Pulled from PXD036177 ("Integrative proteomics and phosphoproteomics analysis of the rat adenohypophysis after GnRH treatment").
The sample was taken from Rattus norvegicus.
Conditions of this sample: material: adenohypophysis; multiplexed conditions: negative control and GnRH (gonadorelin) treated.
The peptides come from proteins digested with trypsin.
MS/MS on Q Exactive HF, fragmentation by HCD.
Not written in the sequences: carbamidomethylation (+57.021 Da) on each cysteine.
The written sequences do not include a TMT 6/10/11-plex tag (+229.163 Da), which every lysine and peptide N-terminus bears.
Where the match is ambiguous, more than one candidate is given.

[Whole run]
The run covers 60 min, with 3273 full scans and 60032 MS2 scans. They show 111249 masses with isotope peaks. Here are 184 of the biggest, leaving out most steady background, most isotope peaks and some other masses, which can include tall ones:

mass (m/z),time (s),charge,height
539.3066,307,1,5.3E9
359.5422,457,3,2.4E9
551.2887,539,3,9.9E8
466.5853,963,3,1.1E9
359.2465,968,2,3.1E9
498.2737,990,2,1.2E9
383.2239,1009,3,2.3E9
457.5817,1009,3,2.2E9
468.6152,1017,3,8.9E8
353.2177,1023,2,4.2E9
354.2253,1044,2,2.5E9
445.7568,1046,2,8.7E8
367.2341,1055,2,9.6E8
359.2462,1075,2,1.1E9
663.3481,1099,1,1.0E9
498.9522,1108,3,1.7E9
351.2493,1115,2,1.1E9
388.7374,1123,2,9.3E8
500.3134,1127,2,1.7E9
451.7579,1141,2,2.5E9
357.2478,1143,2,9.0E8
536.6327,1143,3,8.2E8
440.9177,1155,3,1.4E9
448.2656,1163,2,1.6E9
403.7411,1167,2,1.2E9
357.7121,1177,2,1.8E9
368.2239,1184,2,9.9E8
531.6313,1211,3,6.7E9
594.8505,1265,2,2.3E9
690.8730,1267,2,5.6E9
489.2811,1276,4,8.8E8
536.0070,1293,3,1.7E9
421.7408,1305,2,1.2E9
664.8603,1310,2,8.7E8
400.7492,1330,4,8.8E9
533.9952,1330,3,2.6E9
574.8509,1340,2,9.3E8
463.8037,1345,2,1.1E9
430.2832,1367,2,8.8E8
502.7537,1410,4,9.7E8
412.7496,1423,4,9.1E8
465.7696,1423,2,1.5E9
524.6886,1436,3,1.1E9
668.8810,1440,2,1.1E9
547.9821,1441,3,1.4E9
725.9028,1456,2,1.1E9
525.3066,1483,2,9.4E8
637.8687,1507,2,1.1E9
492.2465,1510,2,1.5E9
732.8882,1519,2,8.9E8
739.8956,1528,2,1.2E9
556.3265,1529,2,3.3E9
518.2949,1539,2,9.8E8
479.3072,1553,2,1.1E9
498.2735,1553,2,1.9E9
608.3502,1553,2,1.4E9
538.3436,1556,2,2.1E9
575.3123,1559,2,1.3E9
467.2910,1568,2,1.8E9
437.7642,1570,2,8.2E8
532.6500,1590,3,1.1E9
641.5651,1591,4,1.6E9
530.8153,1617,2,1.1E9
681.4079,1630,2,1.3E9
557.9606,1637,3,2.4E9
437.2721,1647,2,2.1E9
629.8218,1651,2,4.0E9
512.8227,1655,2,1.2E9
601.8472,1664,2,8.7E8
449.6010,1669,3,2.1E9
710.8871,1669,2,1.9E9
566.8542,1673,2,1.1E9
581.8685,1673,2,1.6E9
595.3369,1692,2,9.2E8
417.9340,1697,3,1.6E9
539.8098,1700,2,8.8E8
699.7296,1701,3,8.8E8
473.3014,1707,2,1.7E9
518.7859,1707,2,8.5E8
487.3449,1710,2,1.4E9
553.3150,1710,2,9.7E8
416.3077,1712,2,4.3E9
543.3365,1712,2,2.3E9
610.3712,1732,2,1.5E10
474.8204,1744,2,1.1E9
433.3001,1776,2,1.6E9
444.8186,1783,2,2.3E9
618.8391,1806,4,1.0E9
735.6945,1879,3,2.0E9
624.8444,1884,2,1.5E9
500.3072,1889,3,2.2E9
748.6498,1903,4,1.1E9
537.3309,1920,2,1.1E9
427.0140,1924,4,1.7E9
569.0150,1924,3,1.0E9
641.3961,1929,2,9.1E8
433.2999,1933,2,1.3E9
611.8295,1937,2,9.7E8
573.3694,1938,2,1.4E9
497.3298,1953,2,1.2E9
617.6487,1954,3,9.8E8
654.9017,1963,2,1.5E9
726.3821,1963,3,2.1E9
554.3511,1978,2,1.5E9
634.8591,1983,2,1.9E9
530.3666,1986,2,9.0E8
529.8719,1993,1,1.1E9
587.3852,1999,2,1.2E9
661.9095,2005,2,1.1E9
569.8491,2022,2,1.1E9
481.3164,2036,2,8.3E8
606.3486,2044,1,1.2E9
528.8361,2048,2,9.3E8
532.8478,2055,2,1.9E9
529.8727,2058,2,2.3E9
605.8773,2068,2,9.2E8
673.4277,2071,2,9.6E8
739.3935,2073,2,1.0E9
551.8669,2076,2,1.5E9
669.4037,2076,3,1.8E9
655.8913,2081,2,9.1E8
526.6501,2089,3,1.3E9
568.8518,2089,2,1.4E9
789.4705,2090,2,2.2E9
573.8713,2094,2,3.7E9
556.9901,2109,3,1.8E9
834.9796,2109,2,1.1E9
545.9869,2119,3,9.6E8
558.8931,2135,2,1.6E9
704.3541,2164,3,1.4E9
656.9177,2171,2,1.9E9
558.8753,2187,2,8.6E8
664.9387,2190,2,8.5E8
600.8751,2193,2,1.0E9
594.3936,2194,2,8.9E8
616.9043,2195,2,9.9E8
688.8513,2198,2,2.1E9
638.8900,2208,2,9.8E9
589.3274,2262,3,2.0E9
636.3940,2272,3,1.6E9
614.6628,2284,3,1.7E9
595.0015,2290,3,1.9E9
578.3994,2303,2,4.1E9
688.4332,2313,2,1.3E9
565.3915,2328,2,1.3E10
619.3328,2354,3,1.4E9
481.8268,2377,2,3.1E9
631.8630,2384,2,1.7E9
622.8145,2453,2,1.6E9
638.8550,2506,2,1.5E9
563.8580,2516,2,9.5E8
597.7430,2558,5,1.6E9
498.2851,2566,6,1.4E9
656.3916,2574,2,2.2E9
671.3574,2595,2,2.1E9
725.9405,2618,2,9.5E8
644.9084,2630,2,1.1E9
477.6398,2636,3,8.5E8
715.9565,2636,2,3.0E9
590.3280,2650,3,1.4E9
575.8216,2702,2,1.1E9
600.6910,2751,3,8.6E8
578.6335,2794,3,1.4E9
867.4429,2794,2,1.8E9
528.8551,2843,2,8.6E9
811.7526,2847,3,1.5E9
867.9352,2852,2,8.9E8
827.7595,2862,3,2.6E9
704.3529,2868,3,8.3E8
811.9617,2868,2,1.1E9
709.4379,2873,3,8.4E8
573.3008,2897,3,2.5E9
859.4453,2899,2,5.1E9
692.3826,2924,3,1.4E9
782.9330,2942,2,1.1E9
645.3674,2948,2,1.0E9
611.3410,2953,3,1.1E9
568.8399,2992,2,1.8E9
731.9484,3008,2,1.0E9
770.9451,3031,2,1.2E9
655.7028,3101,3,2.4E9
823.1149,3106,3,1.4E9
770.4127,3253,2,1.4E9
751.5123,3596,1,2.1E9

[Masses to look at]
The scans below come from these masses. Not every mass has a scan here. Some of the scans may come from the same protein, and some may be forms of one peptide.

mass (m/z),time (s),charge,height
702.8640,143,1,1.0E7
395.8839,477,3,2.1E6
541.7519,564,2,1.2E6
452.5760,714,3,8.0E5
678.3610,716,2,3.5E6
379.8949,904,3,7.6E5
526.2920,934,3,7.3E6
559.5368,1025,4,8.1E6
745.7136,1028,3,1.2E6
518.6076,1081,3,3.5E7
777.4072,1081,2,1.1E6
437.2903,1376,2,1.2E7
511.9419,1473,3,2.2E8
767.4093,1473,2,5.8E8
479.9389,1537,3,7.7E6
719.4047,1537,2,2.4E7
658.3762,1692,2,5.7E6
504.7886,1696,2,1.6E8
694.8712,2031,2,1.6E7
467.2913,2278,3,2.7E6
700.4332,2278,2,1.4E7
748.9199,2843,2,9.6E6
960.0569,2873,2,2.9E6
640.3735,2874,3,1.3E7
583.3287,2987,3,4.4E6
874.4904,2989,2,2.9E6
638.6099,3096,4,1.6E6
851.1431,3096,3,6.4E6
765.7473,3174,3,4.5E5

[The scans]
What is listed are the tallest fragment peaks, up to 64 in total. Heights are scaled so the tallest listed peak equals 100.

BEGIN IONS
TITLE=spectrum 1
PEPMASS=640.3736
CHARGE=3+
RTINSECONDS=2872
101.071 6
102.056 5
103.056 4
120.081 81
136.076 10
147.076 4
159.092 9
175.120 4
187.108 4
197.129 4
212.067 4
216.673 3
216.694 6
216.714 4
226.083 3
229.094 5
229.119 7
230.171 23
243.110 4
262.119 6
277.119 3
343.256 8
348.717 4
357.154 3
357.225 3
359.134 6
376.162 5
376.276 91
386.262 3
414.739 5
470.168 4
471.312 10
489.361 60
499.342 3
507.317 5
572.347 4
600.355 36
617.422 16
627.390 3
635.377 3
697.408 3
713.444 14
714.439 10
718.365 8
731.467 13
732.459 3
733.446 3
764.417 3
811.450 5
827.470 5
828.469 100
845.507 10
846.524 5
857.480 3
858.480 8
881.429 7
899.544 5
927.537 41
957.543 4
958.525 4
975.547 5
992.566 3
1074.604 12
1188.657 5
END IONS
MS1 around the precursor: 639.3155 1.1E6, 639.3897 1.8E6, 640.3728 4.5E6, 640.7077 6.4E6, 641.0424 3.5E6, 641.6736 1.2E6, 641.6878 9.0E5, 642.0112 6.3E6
Plausible peptides:
1. LQEIDVFNNQLK, probability 0.99
What each peak is:
- 101.07: imm(Q)
- 102.06: imm(E)
- 120.08: imm(F)
- 229.09: int. NN
- 229.12: int. ID
- 230.17: whole tag
- 243.11: int. NQ
- 262.12: int. FN
- 343.26: b1
- 357.15: int. NNQ
- 376.16: int. FNN
- 376.28: y1
- 414.74: y5-NH3++
- 471.31: b2
- 489.36: y2
- 600.36: b3
- 617.42: y3
- 713.44: b4
- 714.44: y4-NH3
- 731.47: y4
- 811.45: b5-NH3
- 828.47: b5
- 845.51: y5
- 899.54: a6
- 927.54: b6
- 975.55: y6-NH3
- 992.57: y6
- 1074.60: b7
- 1188.66: b8

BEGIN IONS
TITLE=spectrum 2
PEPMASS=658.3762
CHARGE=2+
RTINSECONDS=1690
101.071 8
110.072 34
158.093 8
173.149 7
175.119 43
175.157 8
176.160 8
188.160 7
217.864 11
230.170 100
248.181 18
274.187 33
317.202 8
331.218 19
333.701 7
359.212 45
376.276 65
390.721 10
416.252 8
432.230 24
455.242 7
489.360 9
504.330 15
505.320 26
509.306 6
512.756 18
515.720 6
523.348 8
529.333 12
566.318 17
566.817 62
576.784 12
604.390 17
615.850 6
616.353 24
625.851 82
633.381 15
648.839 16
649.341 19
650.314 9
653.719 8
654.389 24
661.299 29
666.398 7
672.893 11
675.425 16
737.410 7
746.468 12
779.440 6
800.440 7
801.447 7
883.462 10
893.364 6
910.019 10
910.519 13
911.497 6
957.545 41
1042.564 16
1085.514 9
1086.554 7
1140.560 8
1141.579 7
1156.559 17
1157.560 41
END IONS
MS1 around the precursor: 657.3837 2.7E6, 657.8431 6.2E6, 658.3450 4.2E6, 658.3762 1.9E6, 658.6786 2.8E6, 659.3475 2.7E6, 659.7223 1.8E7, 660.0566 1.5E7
Plausible peptides:
1. EPGVTSIEVR, probability 0.90
What each peak is:
- 158.09: y1-NH3
- 175.12: y1
- 230.17: whole tag
- 274.19: y2
- 331.22: a1
- 359.21: b1
- 800.44: b6
- 801.45: b6 M+1
- 957.55: y9
- 1042.56: b8

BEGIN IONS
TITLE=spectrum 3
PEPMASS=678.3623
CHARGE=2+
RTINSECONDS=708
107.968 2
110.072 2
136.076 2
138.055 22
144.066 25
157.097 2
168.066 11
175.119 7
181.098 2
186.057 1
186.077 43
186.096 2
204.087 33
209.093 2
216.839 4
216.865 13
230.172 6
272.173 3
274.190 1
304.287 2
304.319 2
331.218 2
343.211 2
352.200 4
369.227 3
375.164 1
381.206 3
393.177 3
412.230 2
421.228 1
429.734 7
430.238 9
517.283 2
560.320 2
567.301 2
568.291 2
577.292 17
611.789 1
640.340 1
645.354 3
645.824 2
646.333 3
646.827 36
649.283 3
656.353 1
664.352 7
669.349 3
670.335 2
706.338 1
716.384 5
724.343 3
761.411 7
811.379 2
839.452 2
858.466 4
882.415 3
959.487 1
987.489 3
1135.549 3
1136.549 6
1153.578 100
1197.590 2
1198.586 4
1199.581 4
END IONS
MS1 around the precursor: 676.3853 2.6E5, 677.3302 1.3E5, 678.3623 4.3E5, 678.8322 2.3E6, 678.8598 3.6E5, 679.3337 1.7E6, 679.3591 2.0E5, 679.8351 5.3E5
Plausible peptides:
1. TGEQAPSSPPR, probability 0.90
What each peak is:
- 175.12: y1
- 230.17: whole tag
- 272.17: y2
- 331.22: b1
- 352.20: y3-NH3
- 369.23: y3
- 517.28: b3
- 640.34: y6
- 669.35: prec-H2O++
- 716.38: b5
- 839.45: y8
- 987.49: b8

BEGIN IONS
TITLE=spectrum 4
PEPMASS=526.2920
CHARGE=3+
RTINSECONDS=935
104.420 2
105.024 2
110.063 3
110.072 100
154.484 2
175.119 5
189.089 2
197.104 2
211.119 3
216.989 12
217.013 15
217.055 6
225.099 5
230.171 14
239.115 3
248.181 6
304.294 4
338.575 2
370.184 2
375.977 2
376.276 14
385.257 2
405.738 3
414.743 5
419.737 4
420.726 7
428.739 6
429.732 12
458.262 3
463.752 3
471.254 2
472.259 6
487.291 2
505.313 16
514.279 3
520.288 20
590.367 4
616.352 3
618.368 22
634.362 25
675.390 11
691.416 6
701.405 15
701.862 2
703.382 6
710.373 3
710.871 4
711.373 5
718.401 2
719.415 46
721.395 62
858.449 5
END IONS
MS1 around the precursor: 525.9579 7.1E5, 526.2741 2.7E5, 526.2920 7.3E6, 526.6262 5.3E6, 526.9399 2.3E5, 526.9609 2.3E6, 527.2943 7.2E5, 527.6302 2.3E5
Plausible peptides:
1. TSSLTHSEEK, probability 0.99
What each peak is:
- 110.07: imm(H)
- 197.10: int. HS-CO
- 211.12: int. TH-CO
- 225.10: int. HS
- 230.17: whole tag
- 239.12: int. TH
- 376.28: y1
- 419.74: b6-H2O++
- 420.73: y5-H2O++
- 428.74: b6++
- 429.73: y5++
- 471.25: y6-H2O++
- 472.26: b7++
- 505.31: y2
- 520.29: prec-H2O+++
- 616.35: y3-H2O
- 618.37: b4
- 634.36: y3
- 691.42: a5
- 701.41: b5-H2O
- 703.38: y4-H2O
- 719.42: b5
- 721.40: y4
- 858.45: y5

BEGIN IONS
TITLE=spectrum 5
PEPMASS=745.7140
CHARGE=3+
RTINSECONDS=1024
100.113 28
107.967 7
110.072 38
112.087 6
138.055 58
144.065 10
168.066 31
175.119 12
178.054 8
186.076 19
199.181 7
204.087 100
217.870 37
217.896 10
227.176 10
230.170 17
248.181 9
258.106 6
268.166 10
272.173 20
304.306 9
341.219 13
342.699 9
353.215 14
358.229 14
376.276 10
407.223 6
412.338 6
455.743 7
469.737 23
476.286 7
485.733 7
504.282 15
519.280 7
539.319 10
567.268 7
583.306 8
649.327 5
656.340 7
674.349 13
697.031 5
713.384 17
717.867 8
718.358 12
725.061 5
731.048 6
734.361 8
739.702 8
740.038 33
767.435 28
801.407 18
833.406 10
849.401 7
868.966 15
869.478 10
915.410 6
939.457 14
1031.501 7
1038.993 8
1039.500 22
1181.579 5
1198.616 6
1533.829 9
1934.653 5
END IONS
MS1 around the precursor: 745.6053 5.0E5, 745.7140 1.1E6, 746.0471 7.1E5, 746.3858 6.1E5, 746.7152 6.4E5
Plausible peptides:
1. QWQEHVQQEEQQRPR, probability 0.99
What each peak is:
- 110.07: imm(H)
- 112.09: imm(R-NH3)
- 175.12: y1
- 230.17: whole tag
- 272.17: y2
- 342.70: y5++
- 358.23: b1
- 407.22: y6++
- 469.74: b5++
- 519.28: b6++
- 583.31: b7++
- 649.33: y10++
- 717.87: y11++
- 739.70: prec-H2O+++
- 740.04: prec-NH3+++
- 801.41: b4
- 939.46: y14++
- 1181.58: y9-NH3

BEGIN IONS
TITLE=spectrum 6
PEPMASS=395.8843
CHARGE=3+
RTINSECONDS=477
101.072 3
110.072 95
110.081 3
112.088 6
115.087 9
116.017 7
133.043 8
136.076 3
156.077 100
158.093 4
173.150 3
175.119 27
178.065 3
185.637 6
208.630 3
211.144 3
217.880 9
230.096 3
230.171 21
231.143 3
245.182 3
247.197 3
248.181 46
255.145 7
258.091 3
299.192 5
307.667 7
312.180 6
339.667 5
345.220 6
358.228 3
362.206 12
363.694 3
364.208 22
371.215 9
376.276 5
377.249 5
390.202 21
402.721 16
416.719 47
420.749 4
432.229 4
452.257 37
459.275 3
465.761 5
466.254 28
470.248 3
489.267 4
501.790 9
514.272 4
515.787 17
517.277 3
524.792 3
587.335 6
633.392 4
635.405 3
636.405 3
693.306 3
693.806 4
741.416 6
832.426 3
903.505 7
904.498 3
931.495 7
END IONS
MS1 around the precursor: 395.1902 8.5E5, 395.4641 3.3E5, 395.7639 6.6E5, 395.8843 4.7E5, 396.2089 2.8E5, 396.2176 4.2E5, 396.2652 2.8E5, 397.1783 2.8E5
Plausible peptides: unassigned

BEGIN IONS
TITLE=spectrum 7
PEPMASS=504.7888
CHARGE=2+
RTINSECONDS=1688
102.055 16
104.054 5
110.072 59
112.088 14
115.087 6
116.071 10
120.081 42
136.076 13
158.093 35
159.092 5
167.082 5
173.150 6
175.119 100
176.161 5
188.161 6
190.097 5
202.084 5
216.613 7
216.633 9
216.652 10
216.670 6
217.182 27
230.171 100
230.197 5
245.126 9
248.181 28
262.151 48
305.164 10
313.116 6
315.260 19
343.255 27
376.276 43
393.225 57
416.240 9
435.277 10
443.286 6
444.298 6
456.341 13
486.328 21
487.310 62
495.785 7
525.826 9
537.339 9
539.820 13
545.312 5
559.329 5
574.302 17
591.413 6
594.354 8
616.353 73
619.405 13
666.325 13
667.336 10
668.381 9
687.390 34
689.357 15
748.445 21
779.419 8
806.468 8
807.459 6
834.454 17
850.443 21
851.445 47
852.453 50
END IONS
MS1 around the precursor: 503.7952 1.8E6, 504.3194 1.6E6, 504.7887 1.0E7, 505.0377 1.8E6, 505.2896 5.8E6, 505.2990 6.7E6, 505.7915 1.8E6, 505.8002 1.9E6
Plausible peptides: no confident match

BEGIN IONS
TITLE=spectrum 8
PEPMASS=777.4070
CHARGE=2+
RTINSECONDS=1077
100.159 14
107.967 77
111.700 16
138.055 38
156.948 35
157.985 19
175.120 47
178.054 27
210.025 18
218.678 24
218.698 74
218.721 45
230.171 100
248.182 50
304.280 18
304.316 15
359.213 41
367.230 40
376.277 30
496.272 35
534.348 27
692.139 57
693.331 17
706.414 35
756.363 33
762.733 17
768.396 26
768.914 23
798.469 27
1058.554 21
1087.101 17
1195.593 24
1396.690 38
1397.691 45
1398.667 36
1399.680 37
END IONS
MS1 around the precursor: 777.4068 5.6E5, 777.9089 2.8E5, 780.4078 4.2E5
Plausible peptides:
1. EHMETYGTK, probability 0.98
What each peak is:
- 230.17: whole tag
- 359.21: b1
- 376.28: y1
- 496.27: b2
- 534.35: y3
- 756.36: b4
- 768.40: prec-H2O++
- 798.47: y5
- 1058.55: y7
- 1195.59: y8

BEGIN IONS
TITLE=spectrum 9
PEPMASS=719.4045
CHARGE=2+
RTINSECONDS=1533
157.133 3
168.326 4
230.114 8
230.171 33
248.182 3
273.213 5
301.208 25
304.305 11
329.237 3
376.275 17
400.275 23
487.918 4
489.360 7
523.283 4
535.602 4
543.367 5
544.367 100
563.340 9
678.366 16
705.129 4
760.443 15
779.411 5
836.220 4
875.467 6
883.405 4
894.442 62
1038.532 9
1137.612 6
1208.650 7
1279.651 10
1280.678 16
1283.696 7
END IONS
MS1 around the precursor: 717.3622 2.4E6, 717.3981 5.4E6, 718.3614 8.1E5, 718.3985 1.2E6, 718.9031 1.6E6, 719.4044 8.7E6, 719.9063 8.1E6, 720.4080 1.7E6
Plausible peptides:
1. AVYDTDPAK, probability 0.99
What each peak is:
- 230.17: whole tag
- 273.21: a1
- 301.21: b1
- 376.28: y1
- 400.28: b2
- 544.37: y3
- 563.34: b3
- 678.37: b4
- 760.44: y5
- 779.41: b5
- 875.47: y6
- 894.44: b6
- 1038.53: y7
- 1137.61: y8

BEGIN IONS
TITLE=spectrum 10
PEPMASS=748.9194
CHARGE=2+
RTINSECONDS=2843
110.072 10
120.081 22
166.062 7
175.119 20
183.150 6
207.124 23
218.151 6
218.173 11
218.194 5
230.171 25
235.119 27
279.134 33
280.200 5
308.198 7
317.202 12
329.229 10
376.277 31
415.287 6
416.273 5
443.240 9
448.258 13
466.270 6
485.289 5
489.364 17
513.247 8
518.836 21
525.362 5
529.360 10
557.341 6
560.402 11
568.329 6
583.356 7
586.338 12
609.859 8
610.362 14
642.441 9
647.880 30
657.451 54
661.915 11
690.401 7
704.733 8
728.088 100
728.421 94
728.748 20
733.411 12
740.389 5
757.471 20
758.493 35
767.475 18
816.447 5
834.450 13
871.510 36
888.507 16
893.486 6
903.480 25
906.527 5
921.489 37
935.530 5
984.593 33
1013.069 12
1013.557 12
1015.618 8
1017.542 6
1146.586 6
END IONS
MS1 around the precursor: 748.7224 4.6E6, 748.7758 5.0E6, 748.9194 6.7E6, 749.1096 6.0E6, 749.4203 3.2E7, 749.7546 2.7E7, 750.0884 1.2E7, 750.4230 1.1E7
Plausible peptides:
1. SVILDNLPHPY, probability 0.99
What each peak is:
- 110.07: imm(H)
- 230.17: whole tag
- 279.13: y2
- 317.20: b1
- 416.27: b2
- 513.25: y4
- 529.36: b3
- 609.86: b9++
- 642.44: b4
- 757.47: b5
- 871.51: b6
- 984.59: b7

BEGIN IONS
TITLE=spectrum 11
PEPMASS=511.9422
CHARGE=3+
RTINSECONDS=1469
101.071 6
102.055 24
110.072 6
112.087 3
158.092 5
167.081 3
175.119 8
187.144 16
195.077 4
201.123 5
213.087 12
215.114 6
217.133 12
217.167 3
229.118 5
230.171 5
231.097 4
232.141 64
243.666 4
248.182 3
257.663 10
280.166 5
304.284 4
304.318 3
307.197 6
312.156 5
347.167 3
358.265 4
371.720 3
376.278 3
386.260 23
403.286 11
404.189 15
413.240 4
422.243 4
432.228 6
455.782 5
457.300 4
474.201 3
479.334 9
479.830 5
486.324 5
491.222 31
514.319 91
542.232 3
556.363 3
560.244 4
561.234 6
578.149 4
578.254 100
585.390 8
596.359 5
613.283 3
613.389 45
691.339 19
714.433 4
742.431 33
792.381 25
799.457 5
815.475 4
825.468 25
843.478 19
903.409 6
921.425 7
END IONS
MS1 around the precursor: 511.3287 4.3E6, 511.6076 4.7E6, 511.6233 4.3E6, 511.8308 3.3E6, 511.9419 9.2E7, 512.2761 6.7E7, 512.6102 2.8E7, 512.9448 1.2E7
Plausible peptides:
1. GVQVETISSGDGR, probability 0.99
What each peak is:
- 101.07: imm(Q)
- 102.06: imm(E)
- 112.09: imm(R-NH3)
- 158.09: y1-NH3
- 175.12: y1
- 201.12: int. IS
- 213.09: int. ET-H2O
- 215.11: y2-NH3
- 229.12: int. VE
- 230.17: whole tag
- 231.10: int. ET
- 232.14: y2
- 347.17: y3
- 358.27: a2
- 386.26: b2
- 404.19: y4
- 486.32: a3
- 491.22: y5
- 514.32: b3
- 560.24: y6-H2O
- 578.25: y6
- 585.39: a4
- 596.36: b4-NH3
- 613.39: b4
- 691.34: y7
- 714.43: a5
- 742.43: b5
- 792.38: y8
- 825.47: b6-H2O
- 843.48: b6
- 921.43: y9

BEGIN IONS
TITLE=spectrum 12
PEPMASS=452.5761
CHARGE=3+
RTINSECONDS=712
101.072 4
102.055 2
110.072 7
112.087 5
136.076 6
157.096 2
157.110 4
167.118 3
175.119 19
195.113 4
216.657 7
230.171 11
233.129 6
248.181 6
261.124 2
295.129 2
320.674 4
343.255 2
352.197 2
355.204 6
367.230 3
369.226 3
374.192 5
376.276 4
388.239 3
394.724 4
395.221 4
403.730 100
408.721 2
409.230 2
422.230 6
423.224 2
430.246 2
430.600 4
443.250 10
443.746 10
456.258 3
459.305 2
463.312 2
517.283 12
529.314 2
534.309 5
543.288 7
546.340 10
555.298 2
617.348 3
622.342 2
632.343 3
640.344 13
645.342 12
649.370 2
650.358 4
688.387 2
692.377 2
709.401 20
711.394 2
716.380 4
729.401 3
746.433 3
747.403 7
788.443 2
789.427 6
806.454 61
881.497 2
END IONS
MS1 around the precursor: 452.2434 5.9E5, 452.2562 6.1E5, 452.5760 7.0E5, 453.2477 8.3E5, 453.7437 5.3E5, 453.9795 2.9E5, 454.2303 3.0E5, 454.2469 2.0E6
Same neutral mass as scan 3, in a different charge state and at about the same time. Recurring here: that scan's b3, b5, y1, y3 and y6.
Plausible peptides:
1. TGEQAPSSPPR, probability 0.99
What each peak is:
- 101.07: imm(Q)
- 102.06: imm(E)
- 112.09: imm(R-NH3)
- 157.11: y1-H2O
- 175.12: y1
- 230.17: whole tag
- 320.67: y6++
- 352.20: y3-NH3
- 369.23: y3
- 388.24: b2
- 456.26: y4
- 517.28: b3
- 543.29: y5
- 617.35: a4
- 640.34: y6
- 645.34: b4
- 688.39: a5
- 716.38: b5

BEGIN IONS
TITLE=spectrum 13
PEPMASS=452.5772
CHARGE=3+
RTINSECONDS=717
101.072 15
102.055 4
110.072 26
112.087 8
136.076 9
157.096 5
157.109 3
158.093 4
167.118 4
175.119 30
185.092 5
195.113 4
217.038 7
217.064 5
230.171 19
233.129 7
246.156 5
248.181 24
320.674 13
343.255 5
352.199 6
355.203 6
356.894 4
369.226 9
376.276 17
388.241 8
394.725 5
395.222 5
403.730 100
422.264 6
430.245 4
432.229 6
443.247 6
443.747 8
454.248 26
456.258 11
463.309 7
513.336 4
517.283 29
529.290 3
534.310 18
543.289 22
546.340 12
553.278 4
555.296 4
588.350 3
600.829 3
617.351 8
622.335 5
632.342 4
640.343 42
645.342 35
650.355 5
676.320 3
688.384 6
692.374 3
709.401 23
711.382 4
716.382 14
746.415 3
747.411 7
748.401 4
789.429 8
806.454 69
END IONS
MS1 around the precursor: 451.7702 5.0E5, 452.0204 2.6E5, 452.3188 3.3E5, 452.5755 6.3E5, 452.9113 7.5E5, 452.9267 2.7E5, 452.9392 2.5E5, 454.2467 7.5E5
Same neutral mass as scan 3, at another charge and at about the same time. Recurring here: scan 3's b3, b5, y1, y3 and y6.
Plausible peptides:
1. TGEQAPSSPPR, probability 0.99
What each peak is:
- 101.07: imm(Q)
- 102.06: imm(E)
- 112.09: imm(R-NH3)
- 157.11: y1-H2O
- 158.09: y1-NH3
- 175.12: y1
- 230.17: whole tag
- 320.67: y6++
- 352.20: y3-NH3
- 369.23: y3
- 388.24: b2
- 456.26: y4
- 517.28: b3
- 543.29: y5
- 617.35: a4
- 622.34: y6-H2O
- 640.34: y6
- 645.34: b4
- 688.38: a5
- 711.38: y7
- 716.38: b5

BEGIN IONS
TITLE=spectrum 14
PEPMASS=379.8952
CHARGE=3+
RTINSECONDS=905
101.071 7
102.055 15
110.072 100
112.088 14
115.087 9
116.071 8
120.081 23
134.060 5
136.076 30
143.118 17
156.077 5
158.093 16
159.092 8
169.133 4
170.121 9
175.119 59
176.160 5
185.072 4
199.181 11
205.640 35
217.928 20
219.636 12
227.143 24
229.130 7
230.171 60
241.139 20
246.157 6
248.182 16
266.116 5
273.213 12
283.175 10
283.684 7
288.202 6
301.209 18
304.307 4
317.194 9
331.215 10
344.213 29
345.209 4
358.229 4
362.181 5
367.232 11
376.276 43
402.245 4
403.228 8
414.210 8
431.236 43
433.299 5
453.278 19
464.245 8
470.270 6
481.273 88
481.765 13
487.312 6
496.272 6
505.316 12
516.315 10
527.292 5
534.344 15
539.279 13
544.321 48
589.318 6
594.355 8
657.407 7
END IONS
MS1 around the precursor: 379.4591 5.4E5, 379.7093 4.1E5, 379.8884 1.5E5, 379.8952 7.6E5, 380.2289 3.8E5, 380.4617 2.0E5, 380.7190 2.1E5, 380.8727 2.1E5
Plausible peptides:
1. NHLLNAAR, probability 0.99
What each peak is:
- 110.07: imm(H)
- 112.09: imm(R-NH3)
- 158.09: y1-NH3
- 175.12: y1
- 229.13: y2-NH3
- 230.17: whole tag
- 241.14: b2++
- 246.16: y2
- 317.19: y3
- 344.21: b1
- 402.25: b5-H2O++
- 414.21: y4-NH3
- 431.24: y4
- 453.28: a2
- 464.25: b2-NH3
- 481.27: b2
- 527.29: y5-NH3
- 544.32: y5
- 594.36: b3
- 657.41: y6

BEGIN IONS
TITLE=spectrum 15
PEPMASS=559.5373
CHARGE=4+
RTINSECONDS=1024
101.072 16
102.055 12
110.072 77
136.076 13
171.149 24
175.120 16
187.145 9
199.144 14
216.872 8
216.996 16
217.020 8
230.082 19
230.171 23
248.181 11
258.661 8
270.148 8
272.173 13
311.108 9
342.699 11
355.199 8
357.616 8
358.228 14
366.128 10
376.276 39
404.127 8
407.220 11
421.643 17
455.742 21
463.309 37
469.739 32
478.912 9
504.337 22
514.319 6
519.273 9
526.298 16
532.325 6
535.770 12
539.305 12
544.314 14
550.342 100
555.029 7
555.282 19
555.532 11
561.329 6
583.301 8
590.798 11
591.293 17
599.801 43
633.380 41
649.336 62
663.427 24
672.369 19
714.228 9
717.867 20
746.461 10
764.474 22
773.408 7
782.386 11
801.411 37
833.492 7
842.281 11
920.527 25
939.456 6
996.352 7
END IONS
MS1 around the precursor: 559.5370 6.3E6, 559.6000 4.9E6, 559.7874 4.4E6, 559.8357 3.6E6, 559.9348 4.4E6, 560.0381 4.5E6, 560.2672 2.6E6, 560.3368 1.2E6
Same neutral mass as scan 5, in a different charge state and at about the same time. Shared peaks include that scan's b7++, y1, y2, y5++, y6++, y10++, y11++ and y14++.
Plausible peptides:
1. QWQEHVQQEEQQRPR, probability 0.99
What each peak is:
- 101.07: imm(Q)
- 102.06: imm(E)
- 110.07: imm(H)
- 175.12: y1
- 230.17: whole tag
- 272.17: y2
- 342.70: y5++
- 358.23: b1
- 407.22: y6++
- 469.74: b5++
- 478.91: y11+++
- 519.27: b6++
- 526.30: b2-H2O
- 535.77: y8++
- 539.31: y4-NH3
- 544.31: b2
- 555.03: prec-H2O++++
- 555.28: prec-NH3++++
- 555.53: prec-NH3++++ M+1
- 583.30: b7++
- 590.80: y9-H2O++
- 591.29: y9-NH3++
- 599.80: y9++
- 649.34: y10++
- 672.37: b3
- 717.87: y11++
- 782.39: y12++
- 801.41: b4
- 939.46: y14++

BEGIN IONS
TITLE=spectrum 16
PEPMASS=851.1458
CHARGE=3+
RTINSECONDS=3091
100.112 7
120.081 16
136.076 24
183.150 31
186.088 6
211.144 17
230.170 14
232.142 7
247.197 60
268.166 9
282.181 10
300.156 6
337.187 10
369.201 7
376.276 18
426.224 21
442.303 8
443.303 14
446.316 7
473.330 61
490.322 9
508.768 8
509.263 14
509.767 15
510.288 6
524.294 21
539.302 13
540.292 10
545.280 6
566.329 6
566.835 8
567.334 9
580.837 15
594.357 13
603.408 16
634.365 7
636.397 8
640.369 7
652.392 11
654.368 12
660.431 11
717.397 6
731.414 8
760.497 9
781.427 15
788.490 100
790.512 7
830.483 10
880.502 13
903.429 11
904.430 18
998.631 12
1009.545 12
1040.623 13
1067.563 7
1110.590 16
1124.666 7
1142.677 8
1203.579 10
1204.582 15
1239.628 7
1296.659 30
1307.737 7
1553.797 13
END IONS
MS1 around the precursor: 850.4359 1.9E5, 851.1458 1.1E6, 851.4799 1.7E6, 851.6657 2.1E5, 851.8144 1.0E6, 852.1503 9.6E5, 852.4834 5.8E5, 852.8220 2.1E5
Plausible peptides:
1. LFLGQPIGSLGETEVELLGHGR, probability 0.99
What each peak is:
- 120.08: imm(F)
- 230.17: whole tag
- 232.14: y2
- 268.17: int. PIG
- 300.16: int. LGE
- 369.20: y3
- 426.22: y4
- 490.32: b2
- 539.30: y5
- 603.41: b3
- 652.39: y6
- 660.43: b4
- 760.50: a5
- 781.43: y7
- 788.49: b5
- 880.50: y8
- 998.63: b7
- 1009.55: y9
- 1110.59: y10
- 1124.67: b9-H2O
- 1142.68: b9
- 1239.63: y11
- 1296.66: y12
- 1553.80: y15

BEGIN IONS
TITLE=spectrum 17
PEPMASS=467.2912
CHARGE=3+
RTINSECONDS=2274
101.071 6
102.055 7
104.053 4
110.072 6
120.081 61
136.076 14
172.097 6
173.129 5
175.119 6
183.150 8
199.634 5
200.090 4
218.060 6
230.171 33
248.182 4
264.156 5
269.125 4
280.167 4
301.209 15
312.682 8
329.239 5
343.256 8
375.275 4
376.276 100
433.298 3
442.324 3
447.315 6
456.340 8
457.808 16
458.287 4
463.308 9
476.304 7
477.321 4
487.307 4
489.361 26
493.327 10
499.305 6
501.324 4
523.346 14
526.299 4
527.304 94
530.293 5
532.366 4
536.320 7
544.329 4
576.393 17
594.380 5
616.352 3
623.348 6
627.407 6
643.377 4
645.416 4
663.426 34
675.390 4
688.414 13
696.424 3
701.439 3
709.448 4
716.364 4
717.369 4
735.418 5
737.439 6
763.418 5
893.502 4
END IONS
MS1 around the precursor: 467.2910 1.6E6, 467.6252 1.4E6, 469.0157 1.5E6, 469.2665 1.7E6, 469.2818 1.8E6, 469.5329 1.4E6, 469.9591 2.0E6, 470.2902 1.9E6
Plausible peptides:
1. APEPLSSLK, probability 0.99
What each peak is:
- 102.06: imm(E)
- 230.17: whole tag
- 301.21: b1
- 376.28: y1
- 489.36: y2
- 499.31: a3
- 527.30: b3
- 576.39: y3
- 645.42: y4-H2O
- 663.43: y4
- 709.45: a5
- 737.44: b5
- 893.50: b7-H2O

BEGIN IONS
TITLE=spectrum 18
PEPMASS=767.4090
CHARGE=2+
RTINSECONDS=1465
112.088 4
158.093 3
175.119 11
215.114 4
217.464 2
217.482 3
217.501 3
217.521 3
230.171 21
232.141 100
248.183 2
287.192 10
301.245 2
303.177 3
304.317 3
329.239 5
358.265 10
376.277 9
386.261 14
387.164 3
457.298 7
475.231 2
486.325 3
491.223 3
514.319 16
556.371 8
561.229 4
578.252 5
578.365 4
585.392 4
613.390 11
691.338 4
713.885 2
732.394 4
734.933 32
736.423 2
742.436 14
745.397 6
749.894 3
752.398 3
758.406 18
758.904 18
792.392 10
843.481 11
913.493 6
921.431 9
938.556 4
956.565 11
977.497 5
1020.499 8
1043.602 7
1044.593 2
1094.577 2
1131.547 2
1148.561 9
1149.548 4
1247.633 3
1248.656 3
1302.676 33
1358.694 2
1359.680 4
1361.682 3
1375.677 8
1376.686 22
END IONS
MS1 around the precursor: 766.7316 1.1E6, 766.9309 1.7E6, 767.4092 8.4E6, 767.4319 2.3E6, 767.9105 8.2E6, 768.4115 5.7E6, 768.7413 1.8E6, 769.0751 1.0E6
Same neutral mass as scan 11, in a different charge state and at about the same time. Shared peaks include that scan's b6, y1, y2, y5, y6, y7, y8 and y9.
Plausible peptides:
1. GVQVETISSGDGR, probability 0.99
What each peak is:
- 112.09: imm(R-NH3)
- 158.09: y1-NH3
- 175.12: y1
- 215.11: y2-NH3
- 230.17: whole tag
- 232.14: y2
- 287.19: b1
- 358.27: a2
- 386.26: b2
- 387.16: y4-NH3
- 486.33: a3
- 491.22: y5
- 514.32: b3
- 561.23: y6-NH3
- 578.25: y6
- 585.39: a4
- 613.39: b4
- 691.34: y7
- 742.44: b5
- 758.41: prec-H2O++
- 758.90: prec-NH3++
- 792.39: y8
- 843.48: b6
- 921.43: y9
- 938.56: b7-H2O
- 956.57: b7
- 1020.50: y10
- 1043.60: b8
- 1148.56: y11
- 1247.63: y12
- 1302.68: b11

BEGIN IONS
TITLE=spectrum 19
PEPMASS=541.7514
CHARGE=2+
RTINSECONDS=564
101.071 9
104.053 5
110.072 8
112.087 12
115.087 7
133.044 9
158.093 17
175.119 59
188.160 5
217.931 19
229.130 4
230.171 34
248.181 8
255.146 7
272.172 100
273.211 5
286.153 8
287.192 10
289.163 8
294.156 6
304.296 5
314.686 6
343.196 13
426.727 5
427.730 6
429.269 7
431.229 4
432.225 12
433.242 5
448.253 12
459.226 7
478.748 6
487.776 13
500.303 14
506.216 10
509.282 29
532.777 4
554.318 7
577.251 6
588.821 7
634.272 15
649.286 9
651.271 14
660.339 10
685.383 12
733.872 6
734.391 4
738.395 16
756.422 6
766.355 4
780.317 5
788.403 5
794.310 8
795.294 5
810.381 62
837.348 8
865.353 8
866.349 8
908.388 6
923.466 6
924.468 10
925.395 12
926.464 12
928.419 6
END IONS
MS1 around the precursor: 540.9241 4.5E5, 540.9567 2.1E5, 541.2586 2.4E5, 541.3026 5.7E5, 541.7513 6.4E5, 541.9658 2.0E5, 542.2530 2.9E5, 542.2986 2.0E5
Plausible peptides:
1. SDCGMGAR, probability 0.65
What each peak is:
- 104.05: imm(M)
- 112.09: imm(R-NH3)
- 133.04: imm(C(cam))
- 158.09: y1-NH3
- 175.12: y1
- 229.13: y2-NH3
- 230.17: whole tag
- 286.15: y3-NH3
- 432.23: b2
- 649.29: b4
- 651.27: y6
- 780.32: b5
- 837.35: b6
- 908.39: b7

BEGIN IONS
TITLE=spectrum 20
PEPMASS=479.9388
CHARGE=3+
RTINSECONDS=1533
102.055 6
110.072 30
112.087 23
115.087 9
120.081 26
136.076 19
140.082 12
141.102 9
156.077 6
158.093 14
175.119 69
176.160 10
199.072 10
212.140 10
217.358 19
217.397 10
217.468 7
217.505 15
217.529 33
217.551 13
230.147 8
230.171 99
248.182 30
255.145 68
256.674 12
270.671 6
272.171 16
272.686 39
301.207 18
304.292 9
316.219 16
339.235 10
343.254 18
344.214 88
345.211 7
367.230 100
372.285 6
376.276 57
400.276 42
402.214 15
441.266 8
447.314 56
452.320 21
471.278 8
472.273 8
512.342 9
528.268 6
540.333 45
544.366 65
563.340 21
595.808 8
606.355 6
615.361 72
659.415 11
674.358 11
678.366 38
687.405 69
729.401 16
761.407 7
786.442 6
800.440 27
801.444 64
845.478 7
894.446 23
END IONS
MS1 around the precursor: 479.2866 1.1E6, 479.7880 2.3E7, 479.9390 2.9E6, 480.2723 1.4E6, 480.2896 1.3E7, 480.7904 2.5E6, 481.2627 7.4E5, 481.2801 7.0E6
The same neutral mass as scan 9, in a different charge state and at about the same time. The peaks in common include scan 9's b1, b2, b3, b4, b6, y1 and y3.
Plausible peptides:
1. AVYDTDPAK, probability 0.99
What each peak is:
- 136.08: imm(Y)
- 230.17: whole tag
- 272.69: y3++
- 301.21: b1
- 372.29: a2
- 376.28: y1
- 400.28: b2
- 447.31: y2
- 544.37: y3
- 563.34: b3
- 678.37: b4
- 761.41: b5-H2O
- 894.45: b6

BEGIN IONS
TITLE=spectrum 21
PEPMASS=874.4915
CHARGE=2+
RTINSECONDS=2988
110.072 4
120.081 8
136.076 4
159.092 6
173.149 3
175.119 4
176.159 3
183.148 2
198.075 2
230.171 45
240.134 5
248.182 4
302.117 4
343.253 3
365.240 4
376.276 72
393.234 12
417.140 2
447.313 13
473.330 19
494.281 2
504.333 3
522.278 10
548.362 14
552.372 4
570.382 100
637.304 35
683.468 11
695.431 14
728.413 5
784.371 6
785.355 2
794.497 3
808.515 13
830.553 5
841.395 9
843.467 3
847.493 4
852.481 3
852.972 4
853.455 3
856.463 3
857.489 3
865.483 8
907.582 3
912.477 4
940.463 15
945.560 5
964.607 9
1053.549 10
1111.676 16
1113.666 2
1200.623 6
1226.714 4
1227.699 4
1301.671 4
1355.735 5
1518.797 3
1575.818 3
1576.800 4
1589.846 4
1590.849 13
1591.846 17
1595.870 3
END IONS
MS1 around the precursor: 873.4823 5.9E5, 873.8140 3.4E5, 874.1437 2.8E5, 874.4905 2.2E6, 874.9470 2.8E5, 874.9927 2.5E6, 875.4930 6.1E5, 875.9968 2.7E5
Plausible peptides:
1. YEDFGVLFTAK, probability 0.99
What each peak is:
- 120.08: imm(F)
- 136.08: imm(Y)
- 230.17: whole tag
- 365.24: a1
- 376.28: y1
- 393.23: b1
- 447.31: y2
- 494.28: a2
- 522.28: b2
- 548.36: y3
- 637.30: b3
- 695.43: y4
- 784.37: b4
- 808.52: y5
- 841.40: b5
- 865.48: prec-H2O++
- 907.58: y6
- 940.46: b6
- 964.61: y7
- 1053.55: b7
- 1111.68: y8
- 1200.62: b8
- 1226.71: y9
- 1301.67: b9
- 1355.74: y10

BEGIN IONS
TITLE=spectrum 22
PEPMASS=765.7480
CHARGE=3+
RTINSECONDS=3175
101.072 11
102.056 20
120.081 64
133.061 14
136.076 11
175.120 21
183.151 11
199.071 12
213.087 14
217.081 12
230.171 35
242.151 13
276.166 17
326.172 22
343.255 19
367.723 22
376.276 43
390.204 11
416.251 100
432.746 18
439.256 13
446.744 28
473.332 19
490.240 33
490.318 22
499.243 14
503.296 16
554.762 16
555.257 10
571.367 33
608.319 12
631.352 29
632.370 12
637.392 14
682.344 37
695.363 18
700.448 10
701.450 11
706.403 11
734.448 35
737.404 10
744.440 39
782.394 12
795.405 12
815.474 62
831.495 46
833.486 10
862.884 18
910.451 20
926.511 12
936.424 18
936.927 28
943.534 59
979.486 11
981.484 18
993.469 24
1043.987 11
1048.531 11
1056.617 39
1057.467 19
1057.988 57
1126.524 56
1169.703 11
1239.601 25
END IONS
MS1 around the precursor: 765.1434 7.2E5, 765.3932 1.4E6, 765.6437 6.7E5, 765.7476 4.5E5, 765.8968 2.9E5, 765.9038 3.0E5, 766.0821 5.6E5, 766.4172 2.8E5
Plausible peptides:
1. SFSGSSQSEIIQAIQNLTR, probability 0.99
What each peak is:
- 101.07: imm(Q)
- 102.06: imm(E)
- 120.08: imm(F)
- 175.12: y1
- 230.17: whole tag
- 276.17: y2
- 503.30: y4
- 608.32: b4
- 631.35: y5
- 695.36: b5
- 744.44: y6
- 782.39: b6
- 815.47: y7
- 910.45: b7
- 926.51: y8-NH3
- 943.53: y8
- 1056.62: y9
- 1126.52: b9
- 1169.70: y10
- 1239.60: b10

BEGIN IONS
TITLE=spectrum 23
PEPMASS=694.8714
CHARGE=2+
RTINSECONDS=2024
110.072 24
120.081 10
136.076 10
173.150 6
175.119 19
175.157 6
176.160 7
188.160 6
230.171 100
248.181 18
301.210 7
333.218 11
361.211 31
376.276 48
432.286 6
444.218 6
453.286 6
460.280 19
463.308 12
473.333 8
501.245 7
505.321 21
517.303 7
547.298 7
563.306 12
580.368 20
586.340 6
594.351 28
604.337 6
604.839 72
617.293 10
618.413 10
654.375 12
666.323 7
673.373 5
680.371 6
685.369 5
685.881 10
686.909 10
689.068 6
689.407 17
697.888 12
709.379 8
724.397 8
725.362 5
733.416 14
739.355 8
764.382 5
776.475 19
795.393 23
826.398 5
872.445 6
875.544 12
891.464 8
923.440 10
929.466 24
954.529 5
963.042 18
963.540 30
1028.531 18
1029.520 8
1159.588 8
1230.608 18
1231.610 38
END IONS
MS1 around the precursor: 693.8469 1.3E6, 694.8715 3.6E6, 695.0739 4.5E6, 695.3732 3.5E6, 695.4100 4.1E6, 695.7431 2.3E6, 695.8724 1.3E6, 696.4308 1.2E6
Plausible peptides:
1. MVGYDMSK, probability 0.99
What each peak is:
- 136.08: imm(Y)
- 230.17: whole tag
- 333.22: a1
- 361.21: b1
- 376.28: y1
- 432.29: a2
- 460.28: b2
- 463.31: y2
- 517.30: b3
- 594.35: y3
- 680.37: b4
- 709.38: y4
- 795.39: b5
- 872.45: y5
- 929.47: y6
- 1028.53: y7

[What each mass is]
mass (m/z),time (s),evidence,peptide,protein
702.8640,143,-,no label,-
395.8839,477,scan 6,no label,-
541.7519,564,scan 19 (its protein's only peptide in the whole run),SDCGMGAR (uncertain),"Lpin3, if the peptide is right (rests on one peptide)"
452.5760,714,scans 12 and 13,TGEQAPSSPPR,Ptprf
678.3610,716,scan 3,TGEQAPSSPPR,Ptprf
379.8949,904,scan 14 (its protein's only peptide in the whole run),NHLLNAAR,Ankrd35 (rests on one peptide)
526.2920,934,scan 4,TSSLTHSEEK,Ranbp3
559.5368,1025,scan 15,QWQEHVQQEEQQRPR,Itsn1
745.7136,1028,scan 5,QWQEHVQQEEQQRPR,Itsn1
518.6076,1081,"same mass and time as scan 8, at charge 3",EHMETYGTK,Scp2
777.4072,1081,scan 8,EHMETYGTK,Scp2
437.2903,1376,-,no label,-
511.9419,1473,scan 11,GVQVETISSGDGR,Fkbp1a
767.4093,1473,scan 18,GVQVETISSGDGR,Fkbp1a
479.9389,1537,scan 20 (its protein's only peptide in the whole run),AVYDTDPAK,GLTP (rests on one peptide)
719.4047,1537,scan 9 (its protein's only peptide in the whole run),AVYDTDPAK,GLTP (rests on one peptide)
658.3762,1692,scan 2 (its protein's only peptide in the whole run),EPGVTSIEVR,Tmem132a (rests on one peptide)
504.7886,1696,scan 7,no label,-
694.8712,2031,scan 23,MVGYDMSK,Scp2
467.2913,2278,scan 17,APEPLSSLK,Cnot3
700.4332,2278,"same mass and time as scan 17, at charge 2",APEPLSSLK,Cnot3
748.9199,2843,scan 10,SVILDNLPHPY,Sorl1
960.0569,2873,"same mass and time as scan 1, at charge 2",LQEIDVFNNQLK,Itsn1
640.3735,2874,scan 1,LQEIDVFNNQLK,Itsn1
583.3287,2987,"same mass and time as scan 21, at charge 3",YEDFGVLFTAK,Fuca2
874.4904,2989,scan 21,YEDFGVLFTAK,Fuca2
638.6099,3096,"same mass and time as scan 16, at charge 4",LFLGQPIGSLGETEVELLGHGR,Fuca2
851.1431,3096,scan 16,LFLGQPIGSLGETEVELLGHGR,Fuca2
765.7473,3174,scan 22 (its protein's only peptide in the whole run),SFSGSSQSEIIQAIQNLTR,Arhgef28 (rests on one peptide)

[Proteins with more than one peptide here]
- Scans 1, 5 and 15: 2 peptides of Intersectin-1 (Itsn1, Q9WVE9). These scans cover residues 596-607 and 658-672 of its 1713 residues.
- Scans 8 and 23: 2 peptides of Sterol carrier protein 2 (Scp2, P11915). These scans cover residues 169-177 and 275-282 of its 547 residues.
- Scans 16 and 21: 2 peptides of Plasma alpha-L-fucosidase (Fuca2, Q6AYS4). These scans cover residues 92-102 and 400-421 of its 459 residues.